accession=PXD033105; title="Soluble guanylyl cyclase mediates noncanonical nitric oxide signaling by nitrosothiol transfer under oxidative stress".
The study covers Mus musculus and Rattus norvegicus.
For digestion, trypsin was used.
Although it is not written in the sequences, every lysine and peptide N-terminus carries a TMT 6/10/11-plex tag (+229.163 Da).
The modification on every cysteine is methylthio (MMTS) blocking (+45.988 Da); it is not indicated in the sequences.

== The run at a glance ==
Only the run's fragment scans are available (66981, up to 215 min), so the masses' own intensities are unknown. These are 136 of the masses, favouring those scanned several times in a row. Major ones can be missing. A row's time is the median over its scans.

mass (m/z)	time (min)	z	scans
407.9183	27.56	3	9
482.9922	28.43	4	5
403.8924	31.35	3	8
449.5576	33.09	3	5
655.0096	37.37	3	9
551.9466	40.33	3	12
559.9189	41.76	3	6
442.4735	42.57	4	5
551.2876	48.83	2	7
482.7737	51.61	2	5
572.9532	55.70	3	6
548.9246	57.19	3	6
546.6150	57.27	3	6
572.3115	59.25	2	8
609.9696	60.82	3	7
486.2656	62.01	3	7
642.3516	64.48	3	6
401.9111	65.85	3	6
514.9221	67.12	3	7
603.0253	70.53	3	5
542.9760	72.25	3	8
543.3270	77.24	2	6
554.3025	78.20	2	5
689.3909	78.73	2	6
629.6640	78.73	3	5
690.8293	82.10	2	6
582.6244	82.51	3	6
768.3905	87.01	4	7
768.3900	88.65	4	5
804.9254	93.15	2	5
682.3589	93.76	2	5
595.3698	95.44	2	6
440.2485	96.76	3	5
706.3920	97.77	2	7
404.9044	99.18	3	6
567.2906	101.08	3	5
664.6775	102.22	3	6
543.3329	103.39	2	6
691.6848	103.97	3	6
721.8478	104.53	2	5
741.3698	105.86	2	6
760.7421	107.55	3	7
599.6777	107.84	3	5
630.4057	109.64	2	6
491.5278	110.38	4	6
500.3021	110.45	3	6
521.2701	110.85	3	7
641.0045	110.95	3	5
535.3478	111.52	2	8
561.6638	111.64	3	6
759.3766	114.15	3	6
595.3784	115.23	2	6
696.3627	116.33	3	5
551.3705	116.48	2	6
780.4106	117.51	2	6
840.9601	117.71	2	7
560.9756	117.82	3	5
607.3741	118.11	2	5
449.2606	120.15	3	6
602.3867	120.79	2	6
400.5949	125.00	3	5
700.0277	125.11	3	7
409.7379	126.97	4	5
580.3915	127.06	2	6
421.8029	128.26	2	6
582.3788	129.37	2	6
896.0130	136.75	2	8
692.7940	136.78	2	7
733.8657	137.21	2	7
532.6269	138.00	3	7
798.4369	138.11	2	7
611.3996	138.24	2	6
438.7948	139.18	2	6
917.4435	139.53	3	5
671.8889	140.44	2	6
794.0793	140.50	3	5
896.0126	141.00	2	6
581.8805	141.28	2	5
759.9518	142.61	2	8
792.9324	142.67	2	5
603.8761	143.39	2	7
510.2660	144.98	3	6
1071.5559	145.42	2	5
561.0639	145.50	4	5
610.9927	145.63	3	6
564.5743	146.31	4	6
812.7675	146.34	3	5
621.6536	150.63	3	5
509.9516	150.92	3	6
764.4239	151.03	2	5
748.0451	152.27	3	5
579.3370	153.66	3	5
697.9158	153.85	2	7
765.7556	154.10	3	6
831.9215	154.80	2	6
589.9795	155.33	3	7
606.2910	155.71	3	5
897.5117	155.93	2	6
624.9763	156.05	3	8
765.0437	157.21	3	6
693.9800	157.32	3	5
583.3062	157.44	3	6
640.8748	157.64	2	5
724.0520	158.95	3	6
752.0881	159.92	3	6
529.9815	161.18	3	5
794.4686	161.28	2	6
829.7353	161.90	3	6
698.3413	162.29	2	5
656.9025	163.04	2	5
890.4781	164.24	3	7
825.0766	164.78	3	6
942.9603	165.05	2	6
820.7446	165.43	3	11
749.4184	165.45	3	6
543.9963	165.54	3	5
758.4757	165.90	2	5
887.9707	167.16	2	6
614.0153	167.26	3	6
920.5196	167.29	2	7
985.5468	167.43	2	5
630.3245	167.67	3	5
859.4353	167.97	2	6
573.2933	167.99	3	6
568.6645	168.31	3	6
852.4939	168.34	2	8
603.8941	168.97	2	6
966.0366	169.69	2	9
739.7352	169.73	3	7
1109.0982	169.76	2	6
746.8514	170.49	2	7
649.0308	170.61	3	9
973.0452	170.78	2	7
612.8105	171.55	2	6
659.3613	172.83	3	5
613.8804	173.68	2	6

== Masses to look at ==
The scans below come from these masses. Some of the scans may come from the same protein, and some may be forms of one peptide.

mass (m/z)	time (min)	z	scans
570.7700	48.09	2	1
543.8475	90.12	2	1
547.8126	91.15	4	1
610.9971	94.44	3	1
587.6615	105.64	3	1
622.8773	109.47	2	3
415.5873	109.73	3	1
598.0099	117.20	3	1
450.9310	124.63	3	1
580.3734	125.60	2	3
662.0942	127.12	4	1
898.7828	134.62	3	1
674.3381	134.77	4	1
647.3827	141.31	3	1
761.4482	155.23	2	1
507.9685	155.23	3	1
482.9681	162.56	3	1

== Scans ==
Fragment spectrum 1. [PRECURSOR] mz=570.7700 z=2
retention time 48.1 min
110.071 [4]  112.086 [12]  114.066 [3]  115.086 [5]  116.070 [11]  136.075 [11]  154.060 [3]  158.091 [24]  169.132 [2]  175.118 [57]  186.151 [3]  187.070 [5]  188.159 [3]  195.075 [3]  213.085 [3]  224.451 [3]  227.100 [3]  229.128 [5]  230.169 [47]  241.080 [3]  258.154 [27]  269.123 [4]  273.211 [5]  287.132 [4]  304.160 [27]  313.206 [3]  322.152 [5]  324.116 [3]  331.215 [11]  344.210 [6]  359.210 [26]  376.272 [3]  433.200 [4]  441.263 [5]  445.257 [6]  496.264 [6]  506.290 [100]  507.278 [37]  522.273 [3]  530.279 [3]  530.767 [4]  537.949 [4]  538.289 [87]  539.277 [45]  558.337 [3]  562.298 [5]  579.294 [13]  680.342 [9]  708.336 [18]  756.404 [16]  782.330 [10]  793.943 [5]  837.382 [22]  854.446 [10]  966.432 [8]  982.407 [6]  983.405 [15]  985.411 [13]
Peak annotations: 175.118 y_1+ +R | 304.160 y_2+ +E | 433.200 y_3+ +E | 782.330 y_6+ +YGE | 359.210 b_1+ +E | 522.273 b_2+ +Y | 579.294 b_3+ +G | 708.336 b_4+ +E | 837.382 b_5+ +E | 158.091 y_1-NH3+ | 287.132 y_2-NH3+ | 331.215 a_1+ | 680.342 a_4+ | 112.086 Imm-R-NH3 | 136.075 Imm-Y | 230.169 whole tag
Leading candidate: EYGEEER (very high)
Source protein: DnaJ homolog subfamily C member 25 (Dnajc25, Q5BJW9, Rattus norvegicus)

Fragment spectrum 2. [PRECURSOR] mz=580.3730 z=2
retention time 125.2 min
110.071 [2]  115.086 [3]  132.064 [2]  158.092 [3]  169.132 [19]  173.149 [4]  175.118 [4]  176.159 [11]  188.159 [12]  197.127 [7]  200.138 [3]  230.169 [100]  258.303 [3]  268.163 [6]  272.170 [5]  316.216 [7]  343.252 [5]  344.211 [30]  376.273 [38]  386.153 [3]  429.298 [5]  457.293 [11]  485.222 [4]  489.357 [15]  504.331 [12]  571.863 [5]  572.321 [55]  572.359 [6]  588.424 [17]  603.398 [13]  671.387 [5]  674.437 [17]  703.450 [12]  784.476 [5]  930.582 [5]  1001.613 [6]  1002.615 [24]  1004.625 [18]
Peak annotations: no assignments
Leading candidate: unassigned

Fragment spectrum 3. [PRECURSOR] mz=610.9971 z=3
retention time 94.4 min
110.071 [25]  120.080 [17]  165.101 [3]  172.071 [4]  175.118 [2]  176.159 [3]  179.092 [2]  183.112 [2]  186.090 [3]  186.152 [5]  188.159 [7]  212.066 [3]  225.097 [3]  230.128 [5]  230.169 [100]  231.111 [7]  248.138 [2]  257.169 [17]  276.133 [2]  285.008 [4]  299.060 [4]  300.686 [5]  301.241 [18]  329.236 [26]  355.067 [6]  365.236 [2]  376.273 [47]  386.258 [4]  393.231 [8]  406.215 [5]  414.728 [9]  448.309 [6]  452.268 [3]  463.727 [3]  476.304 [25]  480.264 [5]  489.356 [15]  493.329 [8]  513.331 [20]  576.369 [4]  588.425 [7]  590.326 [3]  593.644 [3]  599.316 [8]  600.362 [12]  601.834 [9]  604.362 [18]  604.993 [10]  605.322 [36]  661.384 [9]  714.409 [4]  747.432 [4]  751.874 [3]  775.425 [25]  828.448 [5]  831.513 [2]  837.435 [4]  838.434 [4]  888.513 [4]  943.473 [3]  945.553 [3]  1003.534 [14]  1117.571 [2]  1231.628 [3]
Peak annotations: 376.273 y_1+ +K | 513.331 y_2+ +H | 257.169 y_2++ | 600.362 y_3+ +S | 300.686 y_3++ | 714.409 y_4+ +N | 828.448 y_5+ +N | 414.728 y_5++ | 943.473 y_6+ +D | 751.874 y_11++ | 329.236 b_1+ +V | 476.304 b_2+ +F | 604.362 b_3+ +Q | 661.384 b_4+ +G | 775.425 b_5+ +N | 888.513 b_6+ +L | 1003.534 b_7+ +D | 1117.571 b_8+ +N | 1231.628 b_9+ +N | 406.215 y_5-NH3++ | 463.727 y_6-NH3++ | 301.241 a_1+ | 448.309 a_2+ | 576.369 a_3+ | 747.432 a_5+ | 604.993 precursor-H2O+++ | 605.322 precursor-NH3+++ | 172.071 internal-GN | 225.097 internal-SH | 248.138 internal-FQ-CO | 276.133 internal-FQ | 110.071 Imm-H | 120.080 Imm-F | 230.169 whole tag
Leading candidate: VFQGNLDNNSHK (very high)
Source protein: Lactadherin (Mfge8, P70490, Rattus norvegicus)

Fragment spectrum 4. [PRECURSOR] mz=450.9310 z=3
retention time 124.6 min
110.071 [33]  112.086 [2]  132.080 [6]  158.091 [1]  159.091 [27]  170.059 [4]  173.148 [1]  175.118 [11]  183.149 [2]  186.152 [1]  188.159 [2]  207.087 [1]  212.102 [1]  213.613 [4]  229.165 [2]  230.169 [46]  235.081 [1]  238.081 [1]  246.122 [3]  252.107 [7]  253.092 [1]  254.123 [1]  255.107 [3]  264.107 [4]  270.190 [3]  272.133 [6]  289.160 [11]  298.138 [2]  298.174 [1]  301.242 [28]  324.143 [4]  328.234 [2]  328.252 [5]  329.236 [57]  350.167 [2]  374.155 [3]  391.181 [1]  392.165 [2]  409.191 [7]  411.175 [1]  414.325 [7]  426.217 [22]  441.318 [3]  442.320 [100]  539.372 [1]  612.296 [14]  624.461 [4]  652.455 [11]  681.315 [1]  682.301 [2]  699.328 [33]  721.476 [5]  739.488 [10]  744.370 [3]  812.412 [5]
Peak annotations: 175.118 y_1+ +R | 289.160 y_2+ +N | 426.217 y_3+ +H | 213.613 y_3++ | 612.296 y_4+ +W | 699.328 y_5+ +S | 350.167 y_5++ | 812.412 y_6+ +L | 329.236 b_1+ +V | 442.320 b_2+ +L | 539.372 b_3+ +P | 652.455 b_4+ +L | 739.488 b_5+ +S | 158.091 y_1-NH3+ | 272.133 y_2-NH3+ | 409.191 y_3-NH3+ | 298.138 y_4-NH3++ | 681.315 y_5-H2O+ | 682.301 y_5-NH3+ | 721.476 b_5-H2O+ | 301.242 a_1+ | 414.325 a_2+ | 624.461 a_4+ | 252.107 internal-HN | 298.174 internal-PLS | 324.143 internal-WH | 411.175 internal-SWH | 110.071 Imm-H | 112.086 Imm-R-NH3 | 159.091 Imm-W | 230.169 whole tag
Leading candidate: VLPLSWHNR (very high)
Source protein: Lactadherin (Mfge8, P70490, Rattus norvegicus)

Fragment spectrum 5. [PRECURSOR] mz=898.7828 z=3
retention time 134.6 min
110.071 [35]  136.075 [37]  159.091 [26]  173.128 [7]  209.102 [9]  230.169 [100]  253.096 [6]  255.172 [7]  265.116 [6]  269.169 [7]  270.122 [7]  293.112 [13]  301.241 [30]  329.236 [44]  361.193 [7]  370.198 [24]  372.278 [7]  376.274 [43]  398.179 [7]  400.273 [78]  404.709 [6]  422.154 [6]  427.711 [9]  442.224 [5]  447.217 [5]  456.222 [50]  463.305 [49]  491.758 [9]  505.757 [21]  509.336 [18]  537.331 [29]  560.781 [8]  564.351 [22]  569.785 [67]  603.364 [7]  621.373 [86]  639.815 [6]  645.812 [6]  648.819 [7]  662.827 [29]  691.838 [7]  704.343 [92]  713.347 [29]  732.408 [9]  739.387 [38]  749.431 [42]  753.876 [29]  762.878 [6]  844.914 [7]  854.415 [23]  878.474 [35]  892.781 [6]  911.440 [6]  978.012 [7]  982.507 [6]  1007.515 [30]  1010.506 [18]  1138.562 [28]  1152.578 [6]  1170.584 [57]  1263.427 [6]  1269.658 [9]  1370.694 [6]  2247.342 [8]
Peak annotations: 376.274 y_1+ +K | 463.305 y_2+ +S | 564.351 y_3+ +T | 621.373 y_4+ +G | 749.431 y_5+ +Q | 878.474 y_6+ +E | 1007.515 y_7+ +E | 1170.584 y_8+ +Y | 1370.694 y_10+ +TV | 329.236 b_1+ +V | 400.273 b_2+ +A | 537.331 b_3+ +H | 269.169 b_3++ | 739.387 b_5+ +SD | 370.198 b_5++ | 854.415 b_6+ +D | 427.711 b_6++ | 911.440 b_7+ +G | 456.222 b_7++ | 1010.506 b_8+ +V | 505.757 b_8++ | 1138.562 b_9+ +Q | 569.785 b_9++ | 662.827 b_10++ +W | 713.347 b_11++ +T | 762.878 b_12++ +V | 603.364 y_4-H2O+ | 732.408 y_5-NH3+ | 361.193 b_5-H2O++ | 447.217 b_7-H2O++ | 560.781 b_9-H2O++ | 704.343 b_11-H2O++ | 753.876 b_12-H2O++ | 301.241 a_1+ | 372.278 a_2+ | 509.336 a_3+ | 982.507 a_8+ | 892.781 precursor-H2O+++ | 209.102 internal-AH | 265.116 internal-YE-CO | 293.112 internal-YE | 422.154 internal-YEE | 110.071 Imm-H | 136.075 Imm-Y | 159.091 Imm-W | 230.169 whole tag
Leading candidate: VAHSDDGVQWTVYEEQGTSK (very high)
Source protein: Lactadherin (Mfge8, P70490, Rattus norvegicus)

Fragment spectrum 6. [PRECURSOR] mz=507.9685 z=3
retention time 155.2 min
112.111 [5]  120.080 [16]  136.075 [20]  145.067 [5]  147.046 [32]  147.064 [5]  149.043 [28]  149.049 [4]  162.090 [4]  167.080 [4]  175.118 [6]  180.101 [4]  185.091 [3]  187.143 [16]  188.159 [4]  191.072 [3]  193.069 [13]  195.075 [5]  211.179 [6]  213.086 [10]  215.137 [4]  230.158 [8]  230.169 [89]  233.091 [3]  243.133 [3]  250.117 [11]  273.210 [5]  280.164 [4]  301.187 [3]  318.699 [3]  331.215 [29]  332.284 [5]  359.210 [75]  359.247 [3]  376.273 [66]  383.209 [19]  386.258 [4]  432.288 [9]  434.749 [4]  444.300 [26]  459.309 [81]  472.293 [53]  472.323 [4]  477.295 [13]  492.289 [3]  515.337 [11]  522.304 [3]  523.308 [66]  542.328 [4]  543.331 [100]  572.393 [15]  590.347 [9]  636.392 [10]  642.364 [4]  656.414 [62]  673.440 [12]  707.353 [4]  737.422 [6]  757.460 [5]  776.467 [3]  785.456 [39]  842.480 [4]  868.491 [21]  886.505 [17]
Peak annotations: 376.273 y_1+ +K | 523.308 y_2+ +M(+15.99) | 636.392 y_3+ +L | 318.699 y_3++ | 359.210 b_1+ +E | 472.293 b_2+ +L | 543.331 b_3+ +A | 656.414 b_4+ +L | 785.456 b_5+ +E | 886.505 b_6+ +T | 359.247 y_1-NH3+ | 459.309 y_2-CH4SO+ | 572.393 y_3-CH4SO+ | 673.440 y_4-CH4SO+ | 868.491 b_6-H2O+ | 331.215 a_1+ | 444.300 a_2+ | 515.337 a_3+ | 757.460 a_5+ | 187.143 internal-TL-CO | 215.137 internal-TL | 243.133 internal-LE | 230.169 whole tag
Leading candidate: ELALETLM(+15.99)K (very high)
Source protein: Nucleolar complex protein 4 homolog (Noc4l, Q5I0I8, Rattus norvegicus)

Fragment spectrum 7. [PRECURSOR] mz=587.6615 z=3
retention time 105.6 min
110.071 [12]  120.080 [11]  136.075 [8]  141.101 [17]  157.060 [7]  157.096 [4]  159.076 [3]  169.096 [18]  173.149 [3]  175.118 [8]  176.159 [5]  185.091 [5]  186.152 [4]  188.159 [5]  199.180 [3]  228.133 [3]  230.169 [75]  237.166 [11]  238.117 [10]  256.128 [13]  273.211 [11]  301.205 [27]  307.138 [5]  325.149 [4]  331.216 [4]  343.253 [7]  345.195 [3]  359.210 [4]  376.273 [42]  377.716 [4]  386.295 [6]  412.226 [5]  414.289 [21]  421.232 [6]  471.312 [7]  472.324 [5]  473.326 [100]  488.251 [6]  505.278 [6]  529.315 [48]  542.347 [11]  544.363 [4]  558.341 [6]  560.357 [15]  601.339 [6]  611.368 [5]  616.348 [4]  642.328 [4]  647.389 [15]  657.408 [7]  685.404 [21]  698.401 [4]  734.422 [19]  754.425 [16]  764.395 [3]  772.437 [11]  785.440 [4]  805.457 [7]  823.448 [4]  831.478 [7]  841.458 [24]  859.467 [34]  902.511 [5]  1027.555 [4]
Peak annotations: no assignments
Leading candidate: no reliable match

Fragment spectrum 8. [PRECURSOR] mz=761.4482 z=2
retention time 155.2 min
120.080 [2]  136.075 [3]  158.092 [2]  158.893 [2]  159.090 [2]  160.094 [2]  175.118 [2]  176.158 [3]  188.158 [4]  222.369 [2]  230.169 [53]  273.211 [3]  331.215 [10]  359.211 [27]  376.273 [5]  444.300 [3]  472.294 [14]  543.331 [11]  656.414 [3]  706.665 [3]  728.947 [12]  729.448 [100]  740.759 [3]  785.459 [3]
Same neutral mass as scan 6, at another charge and at about the same time. The peaks in common include that scan's b_1+, b_2+, b_3+, b_4+, b_5+ and y_1+.
Peak annotations: 376.273 y_1+ +K | 359.211 b_1+ +E | 472.294 b_2+ +L | 543.331 b_3+ +A | 656.414 b_4+ +L | 785.459 b_5+ +E | 331.215 a_1+ | 444.300 a_2+ | 729.448 precursor-CH4SO++ | 230.169 whole tag
Leading candidate: ELALETLM(+15.99)K (very high)
Source protein: Nucleolar complex protein 4 homolog (Noc4l, Q5I0I8, Rattus norvegicus)

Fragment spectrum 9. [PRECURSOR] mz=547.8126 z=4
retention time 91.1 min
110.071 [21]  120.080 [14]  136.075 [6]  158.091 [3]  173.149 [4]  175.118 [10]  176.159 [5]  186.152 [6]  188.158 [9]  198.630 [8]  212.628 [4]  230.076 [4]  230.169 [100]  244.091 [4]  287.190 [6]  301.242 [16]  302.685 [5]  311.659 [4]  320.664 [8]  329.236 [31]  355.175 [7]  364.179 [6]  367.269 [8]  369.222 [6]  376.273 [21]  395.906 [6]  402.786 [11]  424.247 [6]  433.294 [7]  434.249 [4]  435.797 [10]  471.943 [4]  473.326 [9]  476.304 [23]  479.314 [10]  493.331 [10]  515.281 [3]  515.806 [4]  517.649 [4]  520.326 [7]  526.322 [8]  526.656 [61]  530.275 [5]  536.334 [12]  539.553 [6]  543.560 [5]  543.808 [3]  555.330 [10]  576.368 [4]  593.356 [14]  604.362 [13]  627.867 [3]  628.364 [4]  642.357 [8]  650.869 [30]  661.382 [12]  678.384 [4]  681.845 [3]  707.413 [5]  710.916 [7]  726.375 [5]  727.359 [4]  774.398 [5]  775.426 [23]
Relative to scan 3, this peptide measures about 357.25 Da heavier. The peaks in common include that scan's b_1+, b_2+, b_3+, b_4+, b_5+ and y_1+. Shifted by that mass, divided by the ion's charge: that scan's y_2++ to 435.797 (y_3++ here), y_3++ to 479.314 (y_4++ here), y_5++ to 593.356 (y_6++ here).
Peak annotations: 376.273 y_1+ +K | 367.269 y_2++ +K | 435.797 y_3++ +H | 479.314 y_4++ +S | 536.334 y_5++ +N | 593.356 y_6++ +N | 395.906 y_6+++ | 650.869 y_7++ +D | 434.249 y_7+++ | 707.413 y_8++ +L | 471.943 y_8+++ | 329.236 b_1+ +V | 476.304 b_2+ +F | 604.362 b_3+ +Q | 661.382 b_4+ +G | 775.426 b_5+ +N | 642.357 y_7-NH3++ | 301.242 a_1+ | 576.368 a_3+ | 543.560 precursor-NH3++++ | 230.076 internal-DN | 110.071 Imm-H | 120.080 Imm-F | 230.169 whole tag | 543.808 precursor-NH3++++ iso1
Leading candidate: VFQGNLDNNSHKK (very high)
Source protein: Lactadherin (Mfge8, P70490, Rattus norvegicus)

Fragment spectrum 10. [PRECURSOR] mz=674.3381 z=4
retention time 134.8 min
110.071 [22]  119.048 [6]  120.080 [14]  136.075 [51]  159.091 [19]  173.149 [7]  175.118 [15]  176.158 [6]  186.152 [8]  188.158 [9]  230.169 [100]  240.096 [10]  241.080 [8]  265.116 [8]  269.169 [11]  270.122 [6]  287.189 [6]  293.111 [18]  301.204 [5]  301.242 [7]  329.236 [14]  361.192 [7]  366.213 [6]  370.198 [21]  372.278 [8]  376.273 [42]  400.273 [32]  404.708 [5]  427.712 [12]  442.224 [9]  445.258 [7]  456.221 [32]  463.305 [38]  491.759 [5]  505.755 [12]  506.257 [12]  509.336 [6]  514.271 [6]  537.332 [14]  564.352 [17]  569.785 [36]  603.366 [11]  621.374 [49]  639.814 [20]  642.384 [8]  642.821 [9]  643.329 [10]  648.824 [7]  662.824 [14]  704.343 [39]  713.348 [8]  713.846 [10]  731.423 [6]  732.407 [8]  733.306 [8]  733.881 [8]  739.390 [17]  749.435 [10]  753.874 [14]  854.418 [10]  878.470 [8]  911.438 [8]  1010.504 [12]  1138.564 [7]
The same neutral mass as scan 5, at another charge and at about the same time. Shared peaks include that scan's b_10++, b_11++, y_1+, y_2+, y_3+, y_4+, y_5+ and y_6+.
Peak annotations: 376.273 y_1+ +K | 463.305 y_2+ +S | 564.352 y_3+ +T | 621.374 y_4+ +G | 749.435 y_5+ +Q | 878.470 y_6+ +E | 329.236 b_1+ +V | 400.273 b_2+ +A | 537.332 b_3+ +H | 269.169 b_3++ | 739.390 b_5+ +SD | 370.198 b_5++ | 854.418 b_6+ +D | 427.712 b_6++ | 911.438 b_7+ +G | 456.221 b_7++ | 1010.504 b_8+ +V | 505.755 b_8++ | 1138.564 b_9+ +Q | 569.785 b_9++ | 662.824 b_10++ +W | 713.348 b_11++ +T | 603.366 y_4-H2O+ | 731.423 y_5-H2O+ | 732.407 y_5-NH3+ | 366.213 y_5-H2O++ | 361.192 b_5-H2O++ | 704.343 b_11-H2O++ | 753.874 b_12-H2O++ | 301.242 a_1+ | 372.278 a_2+ | 509.336 a_3+ | 265.116 internal-YE-CO | 293.111 internal-YE | 110.071 Imm-H | 136.075 Imm-Y | 159.091 Imm-W | 230.169 whole tag | 506.257 b_8++ iso1 | 713.846 b_11++ iso1
Leading candidate: VAHSDDGVQWTVYEEQGTSK (very high)
Source protein: Lactadherin (Mfge8, P70490, Rattus norvegicus)

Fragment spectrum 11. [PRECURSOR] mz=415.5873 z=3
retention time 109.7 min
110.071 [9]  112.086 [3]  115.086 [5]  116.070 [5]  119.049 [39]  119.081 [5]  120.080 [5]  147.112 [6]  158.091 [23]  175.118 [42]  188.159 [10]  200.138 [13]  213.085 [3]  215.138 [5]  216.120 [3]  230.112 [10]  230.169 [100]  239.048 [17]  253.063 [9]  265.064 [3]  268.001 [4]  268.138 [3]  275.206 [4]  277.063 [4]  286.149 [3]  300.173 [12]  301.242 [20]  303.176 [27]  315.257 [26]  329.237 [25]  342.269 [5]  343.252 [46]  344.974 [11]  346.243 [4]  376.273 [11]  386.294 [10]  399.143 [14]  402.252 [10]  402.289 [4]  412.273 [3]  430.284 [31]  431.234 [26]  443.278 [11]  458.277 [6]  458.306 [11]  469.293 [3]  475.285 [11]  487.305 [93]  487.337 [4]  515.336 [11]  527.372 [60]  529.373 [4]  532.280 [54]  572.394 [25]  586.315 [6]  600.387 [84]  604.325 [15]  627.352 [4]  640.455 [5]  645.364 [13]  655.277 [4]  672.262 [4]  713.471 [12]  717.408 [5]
Peak annotations: 175.118 y_1+ +R | 303.176 y_3+ +GA | 431.234 y_4+ +Q | 216.120 y_4++ | 532.280 y_5+ +T | 645.364 y_6+ +I | 329.237 b_1+ +V | 430.284 b_2+ +T | 487.305 b_3+ +G | 600.387 b_4+ +I | 713.471 b_5+ +I | 158.091 y_1-NH3+ | 286.149 y_3-NH3+ | 627.352 y_6-H2O+ | 412.273 b_2-H2O+ | 469.293 b_3-H2O+ | 301.242 a_1+ | 402.289 a_2+ | 572.394 a_4+ | 215.138 internal-IT | 230.112 internal-TQ | 112.086 Imm-R-NH3 | 230.169 whole tag
Leading candidate: VTGIITQGAR (very high)
Source protein: Lactadherin (Mfge8, P70490, Rattus norvegicus)

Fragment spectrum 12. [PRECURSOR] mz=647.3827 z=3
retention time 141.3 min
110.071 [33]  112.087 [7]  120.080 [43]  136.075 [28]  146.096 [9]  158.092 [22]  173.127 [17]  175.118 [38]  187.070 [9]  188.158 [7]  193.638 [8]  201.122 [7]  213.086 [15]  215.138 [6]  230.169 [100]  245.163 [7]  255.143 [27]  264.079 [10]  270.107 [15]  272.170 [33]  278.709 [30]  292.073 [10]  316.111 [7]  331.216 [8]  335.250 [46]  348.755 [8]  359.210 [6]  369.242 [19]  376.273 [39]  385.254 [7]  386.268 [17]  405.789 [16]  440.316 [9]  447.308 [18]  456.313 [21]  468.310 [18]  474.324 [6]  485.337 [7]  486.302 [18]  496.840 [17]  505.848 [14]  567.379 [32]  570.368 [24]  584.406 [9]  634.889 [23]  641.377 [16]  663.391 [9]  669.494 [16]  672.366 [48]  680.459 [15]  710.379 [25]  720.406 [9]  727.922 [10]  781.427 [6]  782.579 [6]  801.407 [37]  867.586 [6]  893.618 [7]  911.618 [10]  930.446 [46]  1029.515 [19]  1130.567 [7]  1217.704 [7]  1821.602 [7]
Peak annotations: 175.118 y_1+ +R | 272.170 y_2+ +P | 385.254 y_3+ +I | 486.302 y_4+ +T | 672.366 y_6+ +GE | 801.407 y_7+ +E | 930.446 y_8+ +E | 1029.515 y_9+ +V | 1130.567 y_10+ +T | 386.268 b_1+ +R | 193.638 b_1++ | 485.337 b_2+ +V | 584.406 b_3+ +V | 405.789 b_5++ +IL | 911.618 b_6+ +T | 456.313 b_6++ | 505.848 b_7++ +V | 570.368 b_8++ +E | 634.889 b_9++ +E | 727.922 b_11++ +GE | 158.092 y_1-NH3+ | 255.143 y_2-NH3+ | 468.310 b_2-NH3+ | 567.379 b_3-NH3+ | 680.459 b_4-NH3+ | 447.308 b_6-H2O++ | 496.840 b_7-H2O++ | 641.377 precursor-H2O+++ | 173.127 internal-TV-CO | 187.070 internal-EG | 201.122 internal-TV | 215.138 internal-LT | 316.111 internal-EEG | 112.087 Imm-R-NH3 | 230.169 whole tag
Leading candidate: RVVILTVEEGETIPR (very high)
Source protein: Immunoglobulin superfamily member 10 (Igsf10, Q6WRH9, Rattus norvegicus)

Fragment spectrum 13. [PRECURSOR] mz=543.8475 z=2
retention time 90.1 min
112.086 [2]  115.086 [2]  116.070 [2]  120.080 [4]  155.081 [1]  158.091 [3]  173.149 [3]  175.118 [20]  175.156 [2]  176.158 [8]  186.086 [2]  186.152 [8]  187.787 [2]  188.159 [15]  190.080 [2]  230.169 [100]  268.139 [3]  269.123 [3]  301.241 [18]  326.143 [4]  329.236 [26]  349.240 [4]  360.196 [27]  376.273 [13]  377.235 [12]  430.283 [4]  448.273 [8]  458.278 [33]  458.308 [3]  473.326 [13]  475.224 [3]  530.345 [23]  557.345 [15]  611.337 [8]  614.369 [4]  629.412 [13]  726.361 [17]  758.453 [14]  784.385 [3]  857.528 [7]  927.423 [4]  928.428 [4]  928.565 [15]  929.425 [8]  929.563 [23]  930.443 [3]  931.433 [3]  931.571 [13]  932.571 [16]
Peak annotations: no assignments
Leading candidate: no confident match

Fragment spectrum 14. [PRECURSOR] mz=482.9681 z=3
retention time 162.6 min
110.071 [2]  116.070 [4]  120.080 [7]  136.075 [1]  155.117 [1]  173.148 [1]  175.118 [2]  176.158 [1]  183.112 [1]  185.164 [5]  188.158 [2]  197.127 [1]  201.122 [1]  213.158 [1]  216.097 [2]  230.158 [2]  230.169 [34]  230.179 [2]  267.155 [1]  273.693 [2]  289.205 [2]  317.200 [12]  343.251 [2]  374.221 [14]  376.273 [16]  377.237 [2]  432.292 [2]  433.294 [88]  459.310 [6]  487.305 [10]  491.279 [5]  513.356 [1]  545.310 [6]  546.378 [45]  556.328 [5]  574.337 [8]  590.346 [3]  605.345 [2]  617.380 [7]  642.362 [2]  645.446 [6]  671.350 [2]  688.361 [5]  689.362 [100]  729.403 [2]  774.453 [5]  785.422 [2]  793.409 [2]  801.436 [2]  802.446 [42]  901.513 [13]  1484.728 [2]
Peak annotations: 376.273 y_1+ +K | 433.294 y_2+ +G | 546.378 y_3+ +L | 273.693 y_3++ | 645.446 y_4+ +V | 317.200 b_1+ +S | 374.221 b_2+ +G | 487.305 b_3+ +L | 574.337 b_4+ +S | 689.362 b_5+ +D | 802.446 b_6+ +I | 901.513 b_7+ +V | 556.328 b_4-H2O+ | 671.350 b_5-H2O+ | 289.205 a_1+ | 459.310 a_3+ | 774.453 a_6+ | 183.112 internal-LS-H2O | 185.164 internal-IV-CO | 201.122 internal-LS | 213.158 internal-IV | 230.169 whole tag
Leading candidate: SGLSDIVLGK (very high)
Source protein: Epidermal growth factor receptor substrate 15-like 1 (Eps15l1, A0A8I6A726, Rattus norvegicus)

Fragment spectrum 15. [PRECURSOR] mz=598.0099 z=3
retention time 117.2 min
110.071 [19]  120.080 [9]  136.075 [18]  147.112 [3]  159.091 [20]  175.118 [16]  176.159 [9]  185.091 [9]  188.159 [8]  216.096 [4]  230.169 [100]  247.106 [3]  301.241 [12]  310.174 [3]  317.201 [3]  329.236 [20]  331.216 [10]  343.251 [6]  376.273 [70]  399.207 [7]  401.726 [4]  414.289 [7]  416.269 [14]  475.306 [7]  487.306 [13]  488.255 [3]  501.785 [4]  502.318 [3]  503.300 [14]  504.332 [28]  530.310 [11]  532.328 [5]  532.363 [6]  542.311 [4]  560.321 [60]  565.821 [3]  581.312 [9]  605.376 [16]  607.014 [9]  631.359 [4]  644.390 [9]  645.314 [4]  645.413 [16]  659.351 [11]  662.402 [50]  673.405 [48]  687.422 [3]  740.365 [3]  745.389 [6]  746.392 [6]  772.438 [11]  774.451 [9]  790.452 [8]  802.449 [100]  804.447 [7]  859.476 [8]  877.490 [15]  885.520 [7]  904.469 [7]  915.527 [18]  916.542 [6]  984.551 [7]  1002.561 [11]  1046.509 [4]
Peak annotations: 376.273 y_1+ +K | 504.332 y_2+ +Q | 605.376 y_3+ +T | 662.402 y_4+ +G | 790.452 y_5+ +Q | 877.490 y_6+ +S | 329.236 b_1+ +V | 416.269 b_2+ +S | 503.300 b_3+ +S | 560.321 b_4+ +G | 673.405 b_5+ +L | 802.449 b_6+ +E | 915.527 b_7+ +I | 1002.561 b_8+ +S | 487.306 y_2-NH3+ | 644.390 y_4-H2O+ | 859.476 y_6-H2O+ | 542.311 b_4-H2O+ | 984.551 b_8-H2O+ | 301.241 a_1+ | 475.306 a_3+ | 532.328 a_4+ | 645.413 a_5+ | 774.451 a_6+ | 216.096 internal-SQ | 230.169 whole tag
Leading candidate: VSSGLEISQGTQK (very high)
Source protein: Immunoglobulin superfamily member 10 (Igsf10, Q6WRH9, Rattus norvegicus)

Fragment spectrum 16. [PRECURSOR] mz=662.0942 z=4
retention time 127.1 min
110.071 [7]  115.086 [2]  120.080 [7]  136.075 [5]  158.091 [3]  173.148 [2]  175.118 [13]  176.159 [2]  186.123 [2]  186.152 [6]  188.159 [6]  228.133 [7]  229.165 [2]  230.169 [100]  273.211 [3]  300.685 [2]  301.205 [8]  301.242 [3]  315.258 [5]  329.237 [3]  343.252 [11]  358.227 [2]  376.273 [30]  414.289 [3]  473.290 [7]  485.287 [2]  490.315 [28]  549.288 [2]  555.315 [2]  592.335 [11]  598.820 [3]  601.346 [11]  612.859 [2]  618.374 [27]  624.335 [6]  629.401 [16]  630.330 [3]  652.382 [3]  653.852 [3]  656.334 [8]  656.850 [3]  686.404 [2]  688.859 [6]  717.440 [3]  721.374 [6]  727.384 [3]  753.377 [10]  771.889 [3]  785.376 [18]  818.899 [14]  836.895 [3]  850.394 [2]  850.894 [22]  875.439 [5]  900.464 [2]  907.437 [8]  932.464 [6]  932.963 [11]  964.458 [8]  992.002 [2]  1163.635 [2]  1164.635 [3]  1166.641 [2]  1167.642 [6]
Peak annotations: no assignments
Leading candidate: not identified

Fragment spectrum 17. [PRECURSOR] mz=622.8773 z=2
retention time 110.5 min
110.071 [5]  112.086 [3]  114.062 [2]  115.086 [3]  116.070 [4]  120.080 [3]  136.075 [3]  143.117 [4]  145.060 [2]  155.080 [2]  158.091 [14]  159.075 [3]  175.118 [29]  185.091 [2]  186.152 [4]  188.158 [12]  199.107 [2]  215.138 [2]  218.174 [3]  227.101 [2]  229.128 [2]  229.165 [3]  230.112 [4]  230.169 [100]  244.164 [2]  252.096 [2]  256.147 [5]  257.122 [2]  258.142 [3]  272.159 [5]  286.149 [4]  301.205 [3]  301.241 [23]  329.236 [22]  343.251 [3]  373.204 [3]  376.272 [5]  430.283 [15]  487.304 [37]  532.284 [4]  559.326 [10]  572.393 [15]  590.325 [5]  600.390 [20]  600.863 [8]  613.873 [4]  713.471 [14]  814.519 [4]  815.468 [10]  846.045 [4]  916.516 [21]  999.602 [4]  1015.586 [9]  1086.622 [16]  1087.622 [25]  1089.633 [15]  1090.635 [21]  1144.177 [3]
Same neutral mass as scan 11, at another charge. Shared peaks include that scan's b_1+, b_2+, b_3+, b_4+, b_5+, y_1+ and y_5+.
Peak annotations: 175.118 y_1+ +R | 532.284 y_5+ | 815.468 y_8+ +GII | 916.516 y_9+ +T | 329.236 b_1+ +V | 430.283 b_2+ +T | 487.304 b_3+ +G | 600.390 b_4+ +I | 713.471 b_5+ +I | 814.519 b_6+ +T | 999.602 b_8+ +QG | 158.091 y_1-NH3+ | 229.128 y_2-NH3+ | 286.149 y_3-NH3+ | 301.241 a_1+ | 572.393 a_4+ | 613.873 precursor-H2O++ | 159.075 internal-TG | 215.138 internal-IT | 230.112 internal-TQ | 257.122 internal-QGA | 272.159 internal-TGI | 112.086 Imm-R-NH3 | 230.169 whole tag
Leading candidate: VTGIITQGAR (very high)
Source protein: Lactadherin (Mfge8, P70490, Rattus norvegicus)

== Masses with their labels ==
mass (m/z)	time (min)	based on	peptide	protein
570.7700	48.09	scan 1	EYGEEER	Dnajc25
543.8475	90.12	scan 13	unassigned	-
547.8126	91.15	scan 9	VFQGNLDNNSHKK	Mfge8
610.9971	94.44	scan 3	VFQGNLDNNSHK	Mfge8
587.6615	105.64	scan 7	unassigned	-
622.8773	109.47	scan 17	VTGIITQGAR	Mfge8
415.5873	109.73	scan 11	VTGIITQGAR	Mfge8
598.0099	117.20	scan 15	VSSGLEISQGTQK	Igsf10
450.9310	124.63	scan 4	VLPLSWHNR	Mfge8
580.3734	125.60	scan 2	unassigned	-
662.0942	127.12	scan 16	unassigned	-
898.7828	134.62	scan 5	VAHSDDGVQWTVYEEQGTSK	Mfge8
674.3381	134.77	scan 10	VAHSDDGVQWTVYEEQGTSK	Mfge8
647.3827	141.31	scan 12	RVVILTVEEGETIPR	Igsf10
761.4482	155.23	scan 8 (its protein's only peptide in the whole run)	ELALETLM(+15.99)K	Noc4l (rests on one peptide)
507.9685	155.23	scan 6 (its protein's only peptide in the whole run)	ELALETLM(+15.99)K	Noc4l (rests on one peptide)
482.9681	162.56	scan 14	SGLSDIVLGK	Eps15l1

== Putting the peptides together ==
- Scans 3, 4, 5, 9, 10, 11 and 17: 5 peptides of Lactadherin (Mfge8, P70490, Rattus norvegicus). These scans cover residues 341-350, 363-395 and 409-417 of its 427 residues.
- Scans 12 and 15: 2 peptides of Immunoglobulin superfamily member 10 (Igsf10, Q6WRH9, Rattus norvegicus). These scans cover residues 1659-1671 and 1902-1916 of its 2597 residues.